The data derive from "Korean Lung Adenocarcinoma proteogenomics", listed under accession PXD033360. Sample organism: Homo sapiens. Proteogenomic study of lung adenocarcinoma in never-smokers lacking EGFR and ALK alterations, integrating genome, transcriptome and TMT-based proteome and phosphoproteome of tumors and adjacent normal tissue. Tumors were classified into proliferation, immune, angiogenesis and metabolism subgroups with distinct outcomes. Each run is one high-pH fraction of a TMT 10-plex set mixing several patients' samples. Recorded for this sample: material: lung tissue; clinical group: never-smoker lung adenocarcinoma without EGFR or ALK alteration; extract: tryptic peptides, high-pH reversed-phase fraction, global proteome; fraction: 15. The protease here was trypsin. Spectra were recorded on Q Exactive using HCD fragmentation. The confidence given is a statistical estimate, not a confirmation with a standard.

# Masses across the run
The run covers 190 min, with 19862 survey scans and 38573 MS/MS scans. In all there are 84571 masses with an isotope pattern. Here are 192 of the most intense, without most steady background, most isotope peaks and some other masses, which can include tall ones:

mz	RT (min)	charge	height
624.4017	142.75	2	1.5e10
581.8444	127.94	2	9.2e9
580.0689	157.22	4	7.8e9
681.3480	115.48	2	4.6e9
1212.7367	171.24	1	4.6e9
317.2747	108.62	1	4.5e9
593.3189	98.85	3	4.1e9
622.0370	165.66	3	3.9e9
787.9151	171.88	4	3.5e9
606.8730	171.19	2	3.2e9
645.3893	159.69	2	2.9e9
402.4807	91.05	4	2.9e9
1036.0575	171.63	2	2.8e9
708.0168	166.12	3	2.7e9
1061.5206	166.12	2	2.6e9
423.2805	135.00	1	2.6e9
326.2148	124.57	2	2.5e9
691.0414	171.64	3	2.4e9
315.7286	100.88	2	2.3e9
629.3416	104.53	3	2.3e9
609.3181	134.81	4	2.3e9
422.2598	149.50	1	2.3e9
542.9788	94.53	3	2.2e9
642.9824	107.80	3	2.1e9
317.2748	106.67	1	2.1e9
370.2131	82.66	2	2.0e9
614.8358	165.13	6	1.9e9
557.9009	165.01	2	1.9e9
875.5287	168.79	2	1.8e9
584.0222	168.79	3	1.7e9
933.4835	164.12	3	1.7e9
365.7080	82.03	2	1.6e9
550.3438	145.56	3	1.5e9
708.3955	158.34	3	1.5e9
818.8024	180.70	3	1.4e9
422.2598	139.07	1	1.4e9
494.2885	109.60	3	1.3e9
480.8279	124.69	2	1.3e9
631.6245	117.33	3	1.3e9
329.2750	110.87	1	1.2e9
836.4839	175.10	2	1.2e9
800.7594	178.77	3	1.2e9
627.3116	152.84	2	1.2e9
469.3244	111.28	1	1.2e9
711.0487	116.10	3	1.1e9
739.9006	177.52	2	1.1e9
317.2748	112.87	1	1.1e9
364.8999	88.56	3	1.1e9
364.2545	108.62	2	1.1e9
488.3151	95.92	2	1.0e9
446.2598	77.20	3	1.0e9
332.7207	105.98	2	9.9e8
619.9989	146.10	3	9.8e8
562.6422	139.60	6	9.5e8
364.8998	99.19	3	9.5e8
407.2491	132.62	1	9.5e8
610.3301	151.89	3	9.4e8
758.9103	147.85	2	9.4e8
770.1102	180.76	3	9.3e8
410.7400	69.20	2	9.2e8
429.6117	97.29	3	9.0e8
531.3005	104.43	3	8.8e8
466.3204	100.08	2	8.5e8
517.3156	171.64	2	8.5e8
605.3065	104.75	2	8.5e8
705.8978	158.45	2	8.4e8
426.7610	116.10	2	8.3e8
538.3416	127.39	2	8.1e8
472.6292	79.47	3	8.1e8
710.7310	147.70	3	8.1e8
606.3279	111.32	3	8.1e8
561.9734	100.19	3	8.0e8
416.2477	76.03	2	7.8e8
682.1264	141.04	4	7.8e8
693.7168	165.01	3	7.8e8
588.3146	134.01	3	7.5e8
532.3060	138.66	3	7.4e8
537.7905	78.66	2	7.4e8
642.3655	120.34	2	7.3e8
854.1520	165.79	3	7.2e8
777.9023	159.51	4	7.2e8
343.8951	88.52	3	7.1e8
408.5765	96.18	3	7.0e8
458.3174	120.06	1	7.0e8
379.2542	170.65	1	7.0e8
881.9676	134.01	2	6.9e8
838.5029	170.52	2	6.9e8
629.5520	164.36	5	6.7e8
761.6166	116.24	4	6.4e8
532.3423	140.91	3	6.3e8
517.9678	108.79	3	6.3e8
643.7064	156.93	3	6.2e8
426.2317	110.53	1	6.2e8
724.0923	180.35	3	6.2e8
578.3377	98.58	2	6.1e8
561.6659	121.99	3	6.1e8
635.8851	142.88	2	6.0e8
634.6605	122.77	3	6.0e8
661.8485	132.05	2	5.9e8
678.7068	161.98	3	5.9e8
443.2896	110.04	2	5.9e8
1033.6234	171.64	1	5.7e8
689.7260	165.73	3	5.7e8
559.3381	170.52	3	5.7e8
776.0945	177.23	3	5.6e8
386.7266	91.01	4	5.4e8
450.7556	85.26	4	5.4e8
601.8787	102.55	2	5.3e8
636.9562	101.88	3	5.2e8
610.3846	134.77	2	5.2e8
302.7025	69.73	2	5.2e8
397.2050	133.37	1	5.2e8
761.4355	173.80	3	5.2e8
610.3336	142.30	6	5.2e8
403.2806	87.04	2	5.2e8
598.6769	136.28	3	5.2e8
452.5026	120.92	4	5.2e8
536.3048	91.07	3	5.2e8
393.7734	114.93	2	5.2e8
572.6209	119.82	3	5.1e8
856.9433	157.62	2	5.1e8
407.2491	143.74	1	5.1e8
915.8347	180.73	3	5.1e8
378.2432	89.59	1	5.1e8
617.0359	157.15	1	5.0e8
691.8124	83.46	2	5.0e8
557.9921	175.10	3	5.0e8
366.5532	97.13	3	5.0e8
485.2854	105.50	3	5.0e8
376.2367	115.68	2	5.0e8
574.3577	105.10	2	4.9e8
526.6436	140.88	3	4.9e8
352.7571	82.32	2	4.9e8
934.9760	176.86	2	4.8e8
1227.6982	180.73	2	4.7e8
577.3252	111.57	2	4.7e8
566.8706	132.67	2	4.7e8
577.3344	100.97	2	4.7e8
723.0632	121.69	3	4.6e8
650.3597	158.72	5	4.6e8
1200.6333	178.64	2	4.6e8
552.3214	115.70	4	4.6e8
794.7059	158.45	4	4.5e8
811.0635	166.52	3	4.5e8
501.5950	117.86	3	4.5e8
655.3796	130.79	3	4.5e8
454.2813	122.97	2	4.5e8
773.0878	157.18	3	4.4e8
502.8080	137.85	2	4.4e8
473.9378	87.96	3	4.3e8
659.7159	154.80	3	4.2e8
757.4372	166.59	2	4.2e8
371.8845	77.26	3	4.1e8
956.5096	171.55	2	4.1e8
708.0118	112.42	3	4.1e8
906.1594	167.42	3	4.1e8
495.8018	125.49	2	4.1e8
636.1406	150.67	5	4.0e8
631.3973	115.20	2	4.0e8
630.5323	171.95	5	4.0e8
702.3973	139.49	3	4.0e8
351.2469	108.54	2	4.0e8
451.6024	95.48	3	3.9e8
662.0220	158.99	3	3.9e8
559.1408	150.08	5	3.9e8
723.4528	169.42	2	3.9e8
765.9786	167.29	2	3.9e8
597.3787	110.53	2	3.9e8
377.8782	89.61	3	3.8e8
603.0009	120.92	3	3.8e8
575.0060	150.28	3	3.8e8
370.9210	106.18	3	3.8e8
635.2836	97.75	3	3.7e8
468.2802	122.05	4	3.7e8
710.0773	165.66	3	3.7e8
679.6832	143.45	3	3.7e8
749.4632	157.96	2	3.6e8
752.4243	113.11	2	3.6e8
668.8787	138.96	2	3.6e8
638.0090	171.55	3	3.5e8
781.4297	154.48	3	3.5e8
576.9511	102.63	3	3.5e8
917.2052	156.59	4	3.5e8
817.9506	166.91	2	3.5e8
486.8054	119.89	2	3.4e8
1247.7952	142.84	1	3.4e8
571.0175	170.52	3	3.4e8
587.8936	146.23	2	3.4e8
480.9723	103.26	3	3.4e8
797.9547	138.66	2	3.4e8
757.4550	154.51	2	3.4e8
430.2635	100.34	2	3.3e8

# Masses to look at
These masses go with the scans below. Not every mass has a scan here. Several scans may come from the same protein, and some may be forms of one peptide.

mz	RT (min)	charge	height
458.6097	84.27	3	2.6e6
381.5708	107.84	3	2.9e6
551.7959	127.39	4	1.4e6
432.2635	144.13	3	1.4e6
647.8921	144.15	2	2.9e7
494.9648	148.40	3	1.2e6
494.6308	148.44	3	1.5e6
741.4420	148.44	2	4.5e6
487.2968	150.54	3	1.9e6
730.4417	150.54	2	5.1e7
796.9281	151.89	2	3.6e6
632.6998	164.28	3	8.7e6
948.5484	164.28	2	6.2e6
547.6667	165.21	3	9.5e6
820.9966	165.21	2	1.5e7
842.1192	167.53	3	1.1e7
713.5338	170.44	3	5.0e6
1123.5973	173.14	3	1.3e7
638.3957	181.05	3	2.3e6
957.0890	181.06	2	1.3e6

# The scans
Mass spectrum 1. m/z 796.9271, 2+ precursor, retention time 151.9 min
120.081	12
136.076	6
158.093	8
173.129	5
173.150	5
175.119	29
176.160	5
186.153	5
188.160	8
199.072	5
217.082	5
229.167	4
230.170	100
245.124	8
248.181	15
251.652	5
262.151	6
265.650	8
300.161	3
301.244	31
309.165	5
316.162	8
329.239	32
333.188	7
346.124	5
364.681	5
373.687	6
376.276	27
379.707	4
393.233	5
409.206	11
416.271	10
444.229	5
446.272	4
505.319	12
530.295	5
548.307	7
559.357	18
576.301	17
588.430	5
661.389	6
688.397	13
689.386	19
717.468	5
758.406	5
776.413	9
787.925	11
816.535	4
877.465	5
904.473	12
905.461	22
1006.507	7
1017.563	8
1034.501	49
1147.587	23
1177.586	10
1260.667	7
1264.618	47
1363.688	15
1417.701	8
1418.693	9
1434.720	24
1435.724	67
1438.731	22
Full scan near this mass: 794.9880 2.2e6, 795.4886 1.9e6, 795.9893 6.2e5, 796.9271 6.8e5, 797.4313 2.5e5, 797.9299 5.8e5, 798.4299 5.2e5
Sequences that fit:
#1 (+229.16)-VSC(+57.02)LSEELIASR (confidence 99%)
From: Protein-associating with the carboxyl-terminal domain of ezrin (SCYL3, Q8IZE3)
Peak labels: 158.093: y1-NH3, 175.119: y1, 199.072: int SE-H2O, 217.082: int SE, 230.170: whole tag, 245.124: y2-NH3, 262.151: y2, 301.244: a1, 316.162: y3-NH3, 329.239: b1, 333.188: y3, 346.124: int SEE, 416.271: b2, 444.229: y8-NH3++, 446.272: y4, 548.307: a3, 559.357: y5, 576.301: b3, 661.389: a4, 688.397: y6, 689.386: b4, 758.406: b5-H2O, 776.413: b5, 787.925: precursor-H2O++, 877.465: a6, 904.473: y8, 905.461: b6, 1006.507: a7, 1017.563: y9, 1034.501: b7, 1147.587: b8, 1177.586: y10, 1260.667: b9, 1264.618: y11

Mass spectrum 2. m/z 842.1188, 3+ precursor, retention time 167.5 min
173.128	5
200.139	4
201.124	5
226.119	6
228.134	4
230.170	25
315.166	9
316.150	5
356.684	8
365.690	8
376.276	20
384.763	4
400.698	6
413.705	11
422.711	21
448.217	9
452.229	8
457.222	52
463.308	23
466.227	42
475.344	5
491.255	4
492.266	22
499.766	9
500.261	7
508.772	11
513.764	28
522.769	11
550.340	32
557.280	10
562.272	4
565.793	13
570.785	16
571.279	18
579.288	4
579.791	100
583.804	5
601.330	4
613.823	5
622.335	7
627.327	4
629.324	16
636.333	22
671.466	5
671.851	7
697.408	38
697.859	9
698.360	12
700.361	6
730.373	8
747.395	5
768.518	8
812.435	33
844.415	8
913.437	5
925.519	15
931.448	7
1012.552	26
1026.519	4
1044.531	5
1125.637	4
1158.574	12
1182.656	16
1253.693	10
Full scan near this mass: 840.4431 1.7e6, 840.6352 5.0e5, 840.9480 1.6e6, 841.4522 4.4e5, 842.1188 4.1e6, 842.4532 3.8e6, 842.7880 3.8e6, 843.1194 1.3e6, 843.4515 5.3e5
Sequences that fit:
#1 (+229.16)-FDHTNSLNIAGLSLDFSSK(+229.16) (confidence 99%)
From: Apolipoprotein B-100 (APOB, P04114)
Peak labels: 173.128: int SL-CO, 200.139: int LN-CO, 201.124: int SL, 228.134: int LN, 230.170: whole tag, 315.166: b3++, 316.150: int SLD, 356.684: b4-H2O++, 365.690: b4++, 376.276: y1, 413.705: b5-H2O++, 422.711: b5++, 457.222: b6-H2O++, 463.308: y2, 466.227: b6++, 492.266: b2, 513.764: b7-H2O++, 522.769: b7++, 550.340: y3, 570.785: b8-H2O++, 571.279: b8-NH3++, 579.791: b8++, 601.330: a3, 627.327: b9-H2O++, 629.324: b3, 636.333: b9++, 671.851: b10++, 697.408: y4, 700.361: b11++, 730.373: b4, 812.435: y5, 844.415: b5, 913.437: b6-H2O, 925.519: y6, 931.448: b6, 1012.552: y7, 1026.519: b7-H2O, 1044.531: b7, 1125.637: y8, 1158.574: b8, 1182.656: y9, 1253.693: y10

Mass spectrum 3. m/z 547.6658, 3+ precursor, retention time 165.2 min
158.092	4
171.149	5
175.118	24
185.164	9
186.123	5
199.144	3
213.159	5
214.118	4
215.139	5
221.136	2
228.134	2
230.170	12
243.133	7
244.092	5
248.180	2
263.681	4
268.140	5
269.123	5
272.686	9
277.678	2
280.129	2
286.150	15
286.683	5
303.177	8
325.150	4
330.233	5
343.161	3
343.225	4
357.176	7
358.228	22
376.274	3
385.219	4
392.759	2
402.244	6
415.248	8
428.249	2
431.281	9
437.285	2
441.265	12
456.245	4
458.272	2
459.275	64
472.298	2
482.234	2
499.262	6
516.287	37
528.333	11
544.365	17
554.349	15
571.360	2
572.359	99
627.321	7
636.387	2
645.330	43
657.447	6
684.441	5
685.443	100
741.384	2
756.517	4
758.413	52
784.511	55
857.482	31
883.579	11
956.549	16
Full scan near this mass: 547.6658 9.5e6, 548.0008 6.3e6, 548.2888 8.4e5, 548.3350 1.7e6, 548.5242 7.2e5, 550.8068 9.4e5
Sequences that fit:
#1 (+229.16)-QTIIVVLENVQR (confidence 99%)
From: Apolipoprotein B-100 (APOB, P04114)
Peak labels: 158.092: y1-NH3, 171.149: int VV-CO, 175.118: y1, 185.164: int IV-CO, 186.123: int NV-CO, 199.144: int VV, 213.159: int IV, 214.118: int NV, 215.139: int TI, 228.134: int VQ, 230.170: whole tag, 243.133: int LE, 244.092: int EN, 286.150: y2-NH3, 303.177: y2, 325.150: int ENV-H2O, 330.233: a1, 343.161: int ENV, 357.176: int LEN, 358.228: b1, 385.219: y3-NH3, 402.244: y3, 431.281: a2, 441.265: b2-H2O, 456.245: int VLEN, 459.275: b2, 499.262: y4-NH3, 516.287: y4, 544.365: a3, 554.349: b3-H2O, 572.359: b3, 627.321: y5-H2O, 645.330: y5, 657.447: a4, 685.443: b4, 741.384: y6-NH3, 756.517: a5, 758.413: y6, 784.511: b5, 857.482: y7, 883.579: b6, 956.549: y8

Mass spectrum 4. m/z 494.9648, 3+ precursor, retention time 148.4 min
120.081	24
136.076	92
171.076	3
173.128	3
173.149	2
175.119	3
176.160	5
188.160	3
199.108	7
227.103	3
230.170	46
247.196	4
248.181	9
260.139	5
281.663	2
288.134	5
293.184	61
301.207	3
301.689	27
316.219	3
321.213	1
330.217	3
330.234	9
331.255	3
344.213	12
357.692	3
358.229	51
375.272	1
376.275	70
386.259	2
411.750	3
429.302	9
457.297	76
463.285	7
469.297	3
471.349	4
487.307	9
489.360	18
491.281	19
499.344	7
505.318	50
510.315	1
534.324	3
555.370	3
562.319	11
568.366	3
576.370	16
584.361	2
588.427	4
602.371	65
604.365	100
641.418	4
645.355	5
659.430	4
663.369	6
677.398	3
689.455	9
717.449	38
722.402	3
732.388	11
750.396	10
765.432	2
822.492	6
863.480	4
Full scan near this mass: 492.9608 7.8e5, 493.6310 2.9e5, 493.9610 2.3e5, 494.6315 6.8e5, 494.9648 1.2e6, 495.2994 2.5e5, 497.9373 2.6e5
Sequences that fit:
#1 (+229.16)-QVFLYPEK(+229.16) at M+1 (confidence 99%)
From: Apolipoprotein B-100 (APOB, P04114)
Peak labels: 120.081: immonium F, 136.076: immonium Y, 199.108: int PE-CO, 227.103: int PE, 230.170: whole tag, 301.689: y3++, 330.234: a1, 358.229: b1, 376.275: y1, 429.302: a2, 457.297: b2, 487.307: y2-H2O, 505.318: y2, 576.370: a3, 584.361: y3-H2O, 602.371: y3, 604.365: b3, 689.455: a4, 717.449: b4, 765.432: y4, 863.480: b5-NH3

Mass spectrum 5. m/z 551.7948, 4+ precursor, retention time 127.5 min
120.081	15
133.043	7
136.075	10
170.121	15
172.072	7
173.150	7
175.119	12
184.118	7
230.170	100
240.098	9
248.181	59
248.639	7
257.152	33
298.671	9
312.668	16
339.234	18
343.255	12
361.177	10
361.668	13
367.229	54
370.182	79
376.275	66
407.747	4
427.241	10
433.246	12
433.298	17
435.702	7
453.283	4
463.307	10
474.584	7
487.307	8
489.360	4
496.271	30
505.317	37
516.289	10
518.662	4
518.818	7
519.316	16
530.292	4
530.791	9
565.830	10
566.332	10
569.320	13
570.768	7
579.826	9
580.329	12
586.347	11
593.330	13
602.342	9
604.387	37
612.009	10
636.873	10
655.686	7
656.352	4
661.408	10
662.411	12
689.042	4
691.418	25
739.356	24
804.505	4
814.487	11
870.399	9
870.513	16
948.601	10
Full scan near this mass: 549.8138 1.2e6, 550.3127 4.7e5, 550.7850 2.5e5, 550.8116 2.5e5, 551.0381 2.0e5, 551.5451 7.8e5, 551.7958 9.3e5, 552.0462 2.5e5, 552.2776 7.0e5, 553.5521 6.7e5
Sequences that fit:
#1 (+229.16)-HEQDMVNGIM(+15.99)LSVEK(+229.16) (confidence 90%)
From: Apolipoprotein B-100 (APOB, P04114)
Peak labels: 172.072: int NG, 184.118: b1++, 230.170: whole tag, 248.639: b2++, 312.668: b3++, 339.234: a1, 361.177: b4-H2O++, 361.668: b4-NH3++, 367.229: b1, 370.182: b4++, 376.275: y1, 435.702: b5++, 487.307: y2-H2O, 496.271: b2, 505.317: y2, 570.768: b8++, 604.387: y3, 691.418: y4, 739.356: b4, 804.505: y5, 870.399: b5

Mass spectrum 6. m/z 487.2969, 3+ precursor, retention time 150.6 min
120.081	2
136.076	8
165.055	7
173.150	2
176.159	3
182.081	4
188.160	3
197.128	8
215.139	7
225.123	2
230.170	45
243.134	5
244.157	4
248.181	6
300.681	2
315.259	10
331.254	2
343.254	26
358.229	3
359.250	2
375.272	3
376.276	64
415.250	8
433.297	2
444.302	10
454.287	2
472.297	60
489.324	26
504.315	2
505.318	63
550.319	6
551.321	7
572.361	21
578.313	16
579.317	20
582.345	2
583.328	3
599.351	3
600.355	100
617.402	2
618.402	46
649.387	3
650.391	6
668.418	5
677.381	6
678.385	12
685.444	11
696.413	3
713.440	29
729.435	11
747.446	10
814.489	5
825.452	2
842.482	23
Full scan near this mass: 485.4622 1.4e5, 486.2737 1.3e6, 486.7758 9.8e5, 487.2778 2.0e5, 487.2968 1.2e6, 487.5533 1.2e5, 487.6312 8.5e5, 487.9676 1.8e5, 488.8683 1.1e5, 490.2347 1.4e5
Sequences that fit:
#1 (+229.16)-LEQLELEK(+229.16) (confidence 99%)
From: Protein FAM107B (FAM107B, Q9H098)
Peak labels: 215.139: int LE-CO, 225.123: int LE-H2O, 230.170: whole tag, 243.134: int LE, 244.157: y2-H2O++, 315.259: a1, 343.254: b1, 359.250: y1-NH3, 376.276: y1, 444.302: a2, 454.287: b2-H2O, 472.297: b2, 505.318: y2, 550.319: y7-H2O++, 572.361: a3, 582.345: b3-H2O, 583.328: b3-NH3, 600.355: b3, 618.402: y3, 685.444: a4, 696.413: b4-NH3, 713.440: b4, 729.435: y4-H2O, 747.446: y4, 814.489: a5, 825.452: b5-NH3, 842.482: b5

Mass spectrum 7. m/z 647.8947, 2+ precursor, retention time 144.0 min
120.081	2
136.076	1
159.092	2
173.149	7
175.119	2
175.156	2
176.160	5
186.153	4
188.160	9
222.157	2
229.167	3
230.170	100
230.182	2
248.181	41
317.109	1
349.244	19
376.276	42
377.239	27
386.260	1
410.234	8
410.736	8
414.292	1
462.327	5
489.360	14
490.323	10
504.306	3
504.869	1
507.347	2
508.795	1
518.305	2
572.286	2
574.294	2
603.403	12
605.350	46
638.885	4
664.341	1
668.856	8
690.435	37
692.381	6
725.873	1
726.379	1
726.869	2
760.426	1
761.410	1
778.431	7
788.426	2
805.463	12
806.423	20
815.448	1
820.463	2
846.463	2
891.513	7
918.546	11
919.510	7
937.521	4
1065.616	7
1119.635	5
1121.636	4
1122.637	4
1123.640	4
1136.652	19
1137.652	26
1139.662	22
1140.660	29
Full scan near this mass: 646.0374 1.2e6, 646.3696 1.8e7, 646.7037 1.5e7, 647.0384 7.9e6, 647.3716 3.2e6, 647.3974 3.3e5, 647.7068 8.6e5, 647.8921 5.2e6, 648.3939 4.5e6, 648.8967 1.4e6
Sequences that fit:
#1 (+229.16)-FLDSNIK(+229.16) (confidence 99%)
From: Apolipoprotein B-100 (APOB, P04114)
Peak labels: 120.081: immonium F, 230.170: whole tag, 317.109: int DSN, 349.244: a1, 376.276: y1, 377.239: b1, 462.327: a2, 489.360: y2, 490.323: b2, 603.403: y3, 605.350: b3, 638.885: precursor-H2O++, 690.435: y4, 692.381: b4, 778.431: a5, 805.463: y5, 806.423: b5, 891.513: a6, 918.546: y6, 919.510: b6

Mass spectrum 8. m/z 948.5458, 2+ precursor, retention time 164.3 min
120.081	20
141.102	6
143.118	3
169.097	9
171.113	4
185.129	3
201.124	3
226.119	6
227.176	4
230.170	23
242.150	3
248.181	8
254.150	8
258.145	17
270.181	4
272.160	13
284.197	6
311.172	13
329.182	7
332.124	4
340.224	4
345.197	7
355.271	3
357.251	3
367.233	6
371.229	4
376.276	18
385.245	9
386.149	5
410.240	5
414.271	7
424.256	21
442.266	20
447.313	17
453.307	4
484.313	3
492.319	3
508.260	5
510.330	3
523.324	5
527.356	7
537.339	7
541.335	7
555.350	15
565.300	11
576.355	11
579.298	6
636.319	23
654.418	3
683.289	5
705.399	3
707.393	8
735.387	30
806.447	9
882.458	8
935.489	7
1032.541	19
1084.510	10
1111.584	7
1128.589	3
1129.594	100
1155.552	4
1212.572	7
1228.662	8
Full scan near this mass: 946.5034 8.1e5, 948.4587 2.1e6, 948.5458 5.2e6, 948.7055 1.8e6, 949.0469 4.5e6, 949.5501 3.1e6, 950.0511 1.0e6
Sequences that fit:
#1 GIISALLVPPETEEAK(+229.16) (confidence 99%)
From: Apolipoprotein B-100 (APOB, P04114)
Peak labels: 143.118: a2, 171.113: b2, 185.129: int AL, 201.124: int IS, 227.176: int II, 230.170: whole tag, 254.150: int ISA-H2O, 272.160: int ISA, 284.197: b3, 371.229: b4, 376.276: y1, 385.245: int IISA, 414.271: a5, 424.256: b5-H2O, 442.266: b5, 447.313: y2, 527.356: a6, 537.339: b6-H2O, 555.350: b6, 565.300: y8++, 576.355: y3, 683.289: int PPETEE, 705.399: y4, 806.447: y5, 935.489: y6, 1032.541: y7, 1111.584: y8-H2O, 1129.594: y8, 1228.662: y9

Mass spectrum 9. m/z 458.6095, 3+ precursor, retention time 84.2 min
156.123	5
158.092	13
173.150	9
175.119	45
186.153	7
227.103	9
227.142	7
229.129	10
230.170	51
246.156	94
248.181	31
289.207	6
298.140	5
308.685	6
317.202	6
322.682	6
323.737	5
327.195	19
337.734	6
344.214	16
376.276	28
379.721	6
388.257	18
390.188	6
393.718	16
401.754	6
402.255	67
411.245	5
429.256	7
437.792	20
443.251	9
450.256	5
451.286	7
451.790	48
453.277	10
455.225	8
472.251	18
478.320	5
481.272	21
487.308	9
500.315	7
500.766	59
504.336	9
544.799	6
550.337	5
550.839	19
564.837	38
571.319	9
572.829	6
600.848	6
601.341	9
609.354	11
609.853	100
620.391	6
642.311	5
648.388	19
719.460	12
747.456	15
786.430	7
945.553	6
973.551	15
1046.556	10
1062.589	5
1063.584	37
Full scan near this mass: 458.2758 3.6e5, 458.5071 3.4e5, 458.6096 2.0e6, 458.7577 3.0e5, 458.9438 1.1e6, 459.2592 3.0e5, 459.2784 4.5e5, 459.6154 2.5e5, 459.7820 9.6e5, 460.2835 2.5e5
Sequences that fit:
#1 (+229.16)-SK(+229.16)EVPEAR (confidence 99%)
From: Apolipoprotein B-100 (APOB, P04114)
Peak labels: 158.092: y1-NH3, 175.119: y1, 229.129: y2-NH3, 230.170: whole tag, 246.156: y2, 289.207: a1, 298.140: int PEA, 317.202: b1, 337.734: b2++, 402.255: b3++, 451.790: b4++, 455.225: y4-NH3, 472.251: y4, 500.315: b5++, 564.837: b6++, 571.319: y5

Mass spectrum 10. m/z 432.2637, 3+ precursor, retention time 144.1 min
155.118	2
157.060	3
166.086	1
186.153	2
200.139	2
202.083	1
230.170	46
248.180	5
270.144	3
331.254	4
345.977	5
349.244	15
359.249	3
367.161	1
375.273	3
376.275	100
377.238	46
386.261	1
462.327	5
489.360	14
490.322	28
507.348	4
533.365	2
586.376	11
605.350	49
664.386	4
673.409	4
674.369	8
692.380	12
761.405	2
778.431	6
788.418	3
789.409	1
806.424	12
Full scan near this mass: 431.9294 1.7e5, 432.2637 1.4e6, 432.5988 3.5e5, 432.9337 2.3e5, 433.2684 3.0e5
The same neutral mass as scan 7, at another charge and at about the same time. Recurring here: that scan's b1, b2, b3, b4, b5, y1 and y2.
Sequences that fit:
#1 (+229.16)-FLDSNIK(+229.16) (confidence 99%)
From: Apolipoprotein B-100 (APOB, P04114)
Peak labels: 202.083: int SN, 230.170: whole tag, 349.244: a1, 359.249: y1-NH3, 376.275: y1, 377.238: b1, 462.327: a2, 489.360: y2, 490.322: b2, 586.376: y3-NH3, 605.350: b3, 664.386: a4, 673.409: y4-NH3, 674.369: b4-H2O, 692.380: b4, 778.431: a5, 788.418: b5-H2O, 806.424: b5

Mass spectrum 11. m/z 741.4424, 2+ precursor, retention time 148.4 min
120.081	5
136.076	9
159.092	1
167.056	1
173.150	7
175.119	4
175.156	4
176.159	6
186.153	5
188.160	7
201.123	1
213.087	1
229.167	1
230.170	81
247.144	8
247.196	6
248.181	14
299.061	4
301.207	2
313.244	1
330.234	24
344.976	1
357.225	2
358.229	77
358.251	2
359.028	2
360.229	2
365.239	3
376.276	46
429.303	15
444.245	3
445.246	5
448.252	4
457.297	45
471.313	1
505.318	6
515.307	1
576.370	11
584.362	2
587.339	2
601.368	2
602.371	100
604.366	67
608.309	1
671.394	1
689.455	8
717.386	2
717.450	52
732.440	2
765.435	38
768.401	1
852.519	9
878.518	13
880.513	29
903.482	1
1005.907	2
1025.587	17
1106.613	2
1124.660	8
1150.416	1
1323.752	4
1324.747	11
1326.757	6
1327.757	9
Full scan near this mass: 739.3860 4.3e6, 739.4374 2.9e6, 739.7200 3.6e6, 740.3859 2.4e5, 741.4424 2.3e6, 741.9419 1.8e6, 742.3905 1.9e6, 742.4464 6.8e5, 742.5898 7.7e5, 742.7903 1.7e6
Sequences that fit:
#1 (+229.16)-QVFLYPEK(+229.16) (confidence 99%)
From: Apolipoprotein B-100 (APOB, P04114)
Peak labels: 120.081: immonium F, 136.076: immonium Y, 230.170: whole tag, 247.144: int VF, 330.234: a1, 358.229: b1, 360.229: int VFL, 376.276: y1, 429.303: a2, 457.297: b2, 505.318: y2, 576.370: a3, 584.362: y3-H2O, 587.339: b3-NH3, 602.371: y3, 604.366: b3, 689.455: a4, 717.450: b4, 732.440: precursor-H2O++, 765.435: y4, 852.519: a5, 878.518: y5, 880.513: b5, 1025.587: y6, 1106.613: b7, 1124.660: y7

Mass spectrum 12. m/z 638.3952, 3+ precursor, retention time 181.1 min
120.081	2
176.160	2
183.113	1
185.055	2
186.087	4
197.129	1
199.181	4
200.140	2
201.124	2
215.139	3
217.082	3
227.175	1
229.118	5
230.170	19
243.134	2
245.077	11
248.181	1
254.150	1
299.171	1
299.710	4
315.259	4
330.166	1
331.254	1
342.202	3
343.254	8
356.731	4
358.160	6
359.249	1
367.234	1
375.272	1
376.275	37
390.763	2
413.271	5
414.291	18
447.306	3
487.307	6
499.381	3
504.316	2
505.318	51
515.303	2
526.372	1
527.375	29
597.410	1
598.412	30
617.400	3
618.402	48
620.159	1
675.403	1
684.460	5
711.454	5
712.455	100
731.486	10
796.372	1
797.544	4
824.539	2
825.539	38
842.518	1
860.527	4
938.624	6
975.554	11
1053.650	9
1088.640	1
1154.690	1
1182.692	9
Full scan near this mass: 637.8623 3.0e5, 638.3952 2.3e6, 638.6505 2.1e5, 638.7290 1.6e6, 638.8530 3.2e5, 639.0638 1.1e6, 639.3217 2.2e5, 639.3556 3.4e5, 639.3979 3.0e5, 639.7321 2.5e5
Sequences that fit:
#1 (+229.16)-IAIANIIDEIIEK(+229.16) (confidence 99%)
From: Apolipoprotein B-100 (APOB, P04114)
Peak labels: 186.087: int AN, 199.181: int II-CO, 201.124: int ID-CO, 215.139: int EI-CO, 217.082: int DE-CO, 227.175: int II, 229.118: int ID, 230.170: whole tag, 243.134: int EI, 245.077: int DE, 299.171: int IAN, 315.259: a1, 342.202: int IID, 343.254: b1, 358.160: int IDE, 359.249: y1-NH3, 376.275: y1, 414.291: b2, 487.307: y2-H2O, 499.381: a3, 505.318: y2, 527.375: b3, 598.412: b4, 618.402: y3, 684.460: a5, 712.455: b5, 731.486: y4, 797.544: a6, 825.539: b6, 842.518: y5-H2O, 860.527: y5, 938.624: b7, 975.554: y6, 1053.650: b8, 1088.640: y7, 1154.690: a9, 1182.692: b9

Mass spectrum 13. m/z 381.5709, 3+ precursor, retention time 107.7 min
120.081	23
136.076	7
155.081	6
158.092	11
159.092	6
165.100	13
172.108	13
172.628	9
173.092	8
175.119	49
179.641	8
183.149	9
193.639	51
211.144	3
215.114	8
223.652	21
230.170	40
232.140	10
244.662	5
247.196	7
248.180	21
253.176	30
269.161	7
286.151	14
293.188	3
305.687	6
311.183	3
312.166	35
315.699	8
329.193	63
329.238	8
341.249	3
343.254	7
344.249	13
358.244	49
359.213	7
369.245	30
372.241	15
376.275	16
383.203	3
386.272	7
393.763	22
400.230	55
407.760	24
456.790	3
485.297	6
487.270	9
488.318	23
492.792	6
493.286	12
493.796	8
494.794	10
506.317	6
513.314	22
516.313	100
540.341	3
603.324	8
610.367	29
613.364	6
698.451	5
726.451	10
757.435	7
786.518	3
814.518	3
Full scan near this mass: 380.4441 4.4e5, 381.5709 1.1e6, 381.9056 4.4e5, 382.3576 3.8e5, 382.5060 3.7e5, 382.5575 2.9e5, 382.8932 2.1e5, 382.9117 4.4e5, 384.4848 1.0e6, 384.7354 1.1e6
Sequences that fit:
#1 (+229.16)-RFPLAPGR (confidence 99%)
From: 2-(3-amino-3-carboxypropyl)histidine synthase subunit 2 (DPH2, Q9BQC3)
Peak labels: 120.081: immonium F, 155.081: int PG, 158.092: y1-NH3, 165.100: y3++, 175.119: y1, 183.149: int PL-CO, 193.639: b1++, 211.144: int PL, 215.114: y2-NH3, 230.170: whole tag, 232.140: y2, 305.687: y6++, 311.183: y3-H2O, 312.166: y3-NH3, 315.699: b3++, 329.193: y3, 372.241: b4++, 383.203: y4-NH3, 386.272: b1, 400.230: y4, 407.760: b5++, 513.314: y5, 516.313: b2-NH3, 610.367: y6, 613.364: b3-NH3, 726.451: b4-NH3, 757.435: y7, 786.518: a5, 814.518: b5

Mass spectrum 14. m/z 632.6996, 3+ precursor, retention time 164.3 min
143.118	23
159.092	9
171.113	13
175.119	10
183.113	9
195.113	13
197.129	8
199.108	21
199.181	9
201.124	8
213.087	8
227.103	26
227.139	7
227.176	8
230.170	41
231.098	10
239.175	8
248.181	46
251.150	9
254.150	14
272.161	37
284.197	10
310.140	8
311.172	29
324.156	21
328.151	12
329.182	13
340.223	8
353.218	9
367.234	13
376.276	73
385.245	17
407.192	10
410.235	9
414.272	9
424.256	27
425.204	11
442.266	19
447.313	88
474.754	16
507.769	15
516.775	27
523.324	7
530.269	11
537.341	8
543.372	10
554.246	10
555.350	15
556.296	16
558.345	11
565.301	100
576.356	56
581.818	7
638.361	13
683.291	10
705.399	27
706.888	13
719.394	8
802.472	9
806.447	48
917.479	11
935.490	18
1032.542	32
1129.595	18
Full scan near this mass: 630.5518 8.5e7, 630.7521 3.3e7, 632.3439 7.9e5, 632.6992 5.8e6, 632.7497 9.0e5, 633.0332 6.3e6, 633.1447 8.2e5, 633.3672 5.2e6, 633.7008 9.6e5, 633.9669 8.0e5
The same neutral mass as scan 8, at another charge and at about the same time. Recurring here: that scan's y2, y3, y4, y5, y6, y7, y8 and y8++.
Sequences that fit:
#1 GIISALLVPPETEEAK(+229.16) (confidence 99%)
From: Apolipoprotein B-100 (APOB, P04114)
Peak labels: 143.118: a2, 171.113: b2, 183.113: int IS-H2O, 195.113: int PP, 197.129: int VP, 199.108: int PE-CO, 199.181: int II-CO, 201.124: int IS, 213.087: int ET-H2O, 227.103: int PE, 227.176: int II, 230.170: whole tag, 231.098: int ET, 254.150: int ISA-H2O, 272.161: int ISA, 284.197: b3, 310.140: int PET-H2O, 324.156: int PPE, 328.151: int PET, 353.218: b4-H2O, 376.276: y1, 385.245: int IISA, 414.272: a5, 424.256: b5-H2O, 425.204: int PPET, 442.266: b5, 447.313: y2, 507.769: y7-H2O++, 516.775: y7++, 537.341: b6-H2O, 554.246: int PPETE, 555.350: b6, 556.296: y8-H2O++, 558.345: y3-H2O, 565.301: y8++, 576.356: y3, 683.291: int PPETEE, 705.399: y4, 806.447: y5, 917.479: y6-H2O, 935.490: y6, 1032.542: y7, 1129.595: y8

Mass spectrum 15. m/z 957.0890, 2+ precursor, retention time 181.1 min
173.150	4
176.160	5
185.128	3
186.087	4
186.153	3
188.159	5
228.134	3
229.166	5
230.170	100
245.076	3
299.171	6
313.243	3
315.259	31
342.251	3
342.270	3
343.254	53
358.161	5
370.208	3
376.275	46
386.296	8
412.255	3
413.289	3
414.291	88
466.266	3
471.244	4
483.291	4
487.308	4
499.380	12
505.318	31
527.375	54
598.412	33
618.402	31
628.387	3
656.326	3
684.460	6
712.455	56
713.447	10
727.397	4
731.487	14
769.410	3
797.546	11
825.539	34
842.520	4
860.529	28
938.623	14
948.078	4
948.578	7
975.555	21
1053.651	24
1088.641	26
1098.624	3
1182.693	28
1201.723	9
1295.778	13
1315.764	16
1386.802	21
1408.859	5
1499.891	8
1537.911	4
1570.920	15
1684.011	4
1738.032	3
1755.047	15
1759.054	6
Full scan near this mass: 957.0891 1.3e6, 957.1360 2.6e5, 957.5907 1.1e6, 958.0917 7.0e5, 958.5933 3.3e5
Same neutral mass as scan 12, at another charge and at about the same time. Recurring here: that scan's b9, y1, y2, y3, y4, y5, y6 and y7.
Sequences that fit:
#1 (+229.16)-IAIANIIDEIIEK(+229.16) (confidence 99%)
From: Apolipoprotein B-100 (APOB, P04114)
Peak labels: 185.128: int AI, 186.087: int AN, 228.134: int NI, 230.170: whole tag, 245.076: int DE, 299.171: int IAN, 315.259: a1, 343.254: b1, 358.161: int IDE, 370.208: int AIAN, 376.275: y1, 386.296: a2, 412.255: int IANI, 414.291: b2, 471.244: int IIDE, 487.308: y2-H2O, 499.380: a3, 505.318: y2, 527.375: b3, 598.412: b4, 618.402: y3, 684.460: a5, 712.455: b5, 731.487: y4, 797.546: a6, 825.539: b6, 842.520: y5-H2O, 860.529: y5, 938.623: b7, 948.078: precursor-H2O++, 948.578: precursor-NH3++, 975.555: y6, 1053.651: b8, 1088.641: y7, 1182.693: b9, 1201.723: y8, 1295.778: b10, 1315.764: y9, 1386.802: y10, 1408.859: b11, 1499.891: y11, 1537.911: b12, 1570.920: y12

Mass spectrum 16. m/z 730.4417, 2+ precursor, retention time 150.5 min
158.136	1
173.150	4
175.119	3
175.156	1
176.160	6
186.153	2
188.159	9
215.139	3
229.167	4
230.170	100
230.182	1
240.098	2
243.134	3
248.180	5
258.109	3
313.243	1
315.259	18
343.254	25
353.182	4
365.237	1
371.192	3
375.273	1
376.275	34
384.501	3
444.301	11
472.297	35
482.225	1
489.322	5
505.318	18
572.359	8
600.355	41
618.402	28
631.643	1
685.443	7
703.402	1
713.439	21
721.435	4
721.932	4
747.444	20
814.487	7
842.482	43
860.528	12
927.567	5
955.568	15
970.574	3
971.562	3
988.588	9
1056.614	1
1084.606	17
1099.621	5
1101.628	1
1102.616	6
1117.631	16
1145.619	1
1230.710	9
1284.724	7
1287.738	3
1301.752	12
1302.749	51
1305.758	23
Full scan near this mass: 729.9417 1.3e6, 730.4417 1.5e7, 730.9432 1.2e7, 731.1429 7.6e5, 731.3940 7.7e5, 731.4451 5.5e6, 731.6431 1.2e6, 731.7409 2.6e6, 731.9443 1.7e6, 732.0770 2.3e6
The same neutral mass as scan 6, at another charge and at about the same time. Shared peaks include that scan's b2, b3, b4, b5, y1, y2, y3 and y4.
Sequences that fit:
#1 (+229.16)-LEQLELEK(+229.16) (confidence 99%)
From: Protein FAM107B (FAM107B, Q9H098)
Peak labels: 215.139: int LE-CO, 230.170: whole tag, 240.098: int EQ-H2O, 243.134: int LE, 258.109: int EQ, 315.259: a1, 343.254: b1, 353.182: int EQL-H2O, 371.192: int EQL, 376.275: y1, 444.301: a2, 472.297: b2, 505.318: y2, 572.359: a3, 600.355: b3, 618.402: y3, 685.443: a4, 713.439: b4, 721.435: precursor-H2O++, 721.932: precursor-NH3++, 747.444: y4, 814.487: a5, 842.482: b5, 860.528: y5, 927.567: a6, 955.568: b6, 970.574: y6-H2O, 971.562: y6-NH3, 988.588: y6, 1056.614: a7, 1084.606: b7, 1099.621: y7-H2O, 1117.631: y7

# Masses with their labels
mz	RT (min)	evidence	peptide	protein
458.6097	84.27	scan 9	(+229.16)-SK(+229.16)EVPEAR	APOB
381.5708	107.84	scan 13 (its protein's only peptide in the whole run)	(+229.16)-RFPLAPGR	DPH2 (rests on one peptide)
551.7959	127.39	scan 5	(+229.16)-HEQDMVNGIM(+15.99)LSVEK(+229.16)	APOB
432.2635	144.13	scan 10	(+229.16)-FLDSNIK(+229.16)	APOB
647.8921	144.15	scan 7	(+229.16)-FLDSNIK(+229.16)	APOB
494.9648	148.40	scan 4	(+229.16)-QVFLYPEK(+229.16) at M+1	APOB
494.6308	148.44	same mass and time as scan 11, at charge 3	(+229.16)-QVFLYPEK(+229.16)	APOB
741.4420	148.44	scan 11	(+229.16)-QVFLYPEK(+229.16)	APOB
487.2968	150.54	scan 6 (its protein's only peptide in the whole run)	(+229.16)-LEQLELEK(+229.16)	FAM107B (rests on one peptide)
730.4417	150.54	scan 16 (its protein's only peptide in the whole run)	(+229.16)-LEQLELEK(+229.16)	FAM107B (rests on one peptide)
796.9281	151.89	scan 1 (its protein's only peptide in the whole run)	(+229.16)-VSC(+57.02)LSEELIASR	SCYL3 (rests on one peptide)
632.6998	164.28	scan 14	GIISALLVPPETEEAK(+229.16)	APOB
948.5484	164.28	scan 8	GIISALLVPPETEEAK(+229.16)	APOB
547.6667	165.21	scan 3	(+229.16)-QTIIVVLENVQR	APOB
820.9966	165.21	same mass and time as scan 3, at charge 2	(+229.16)-QTIIVVLENVQR	APOB
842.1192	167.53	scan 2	(+229.16)-FDHTNSLNIAGLSLDFSSK(+229.16)	APOB
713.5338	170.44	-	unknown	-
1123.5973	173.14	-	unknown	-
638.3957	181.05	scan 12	(+229.16)-IAIANIIDEIIEK(+229.16)	APOB
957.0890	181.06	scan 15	(+229.16)-IAIANIIDEIIEK(+229.16)	APOB

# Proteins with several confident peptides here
- Scans 2, 3, 4, 5, 7, 8, 9, 10, 11, 12, 14 and 15: 8 peptides of Apolipoprotein B-100 (APOB, P04114). These scans cover residues 140-147, 159-174, 746-760, 767-774, 1430-1436, 1751-1769, 2086-2097 and 2196-2208 of its 4563 residues.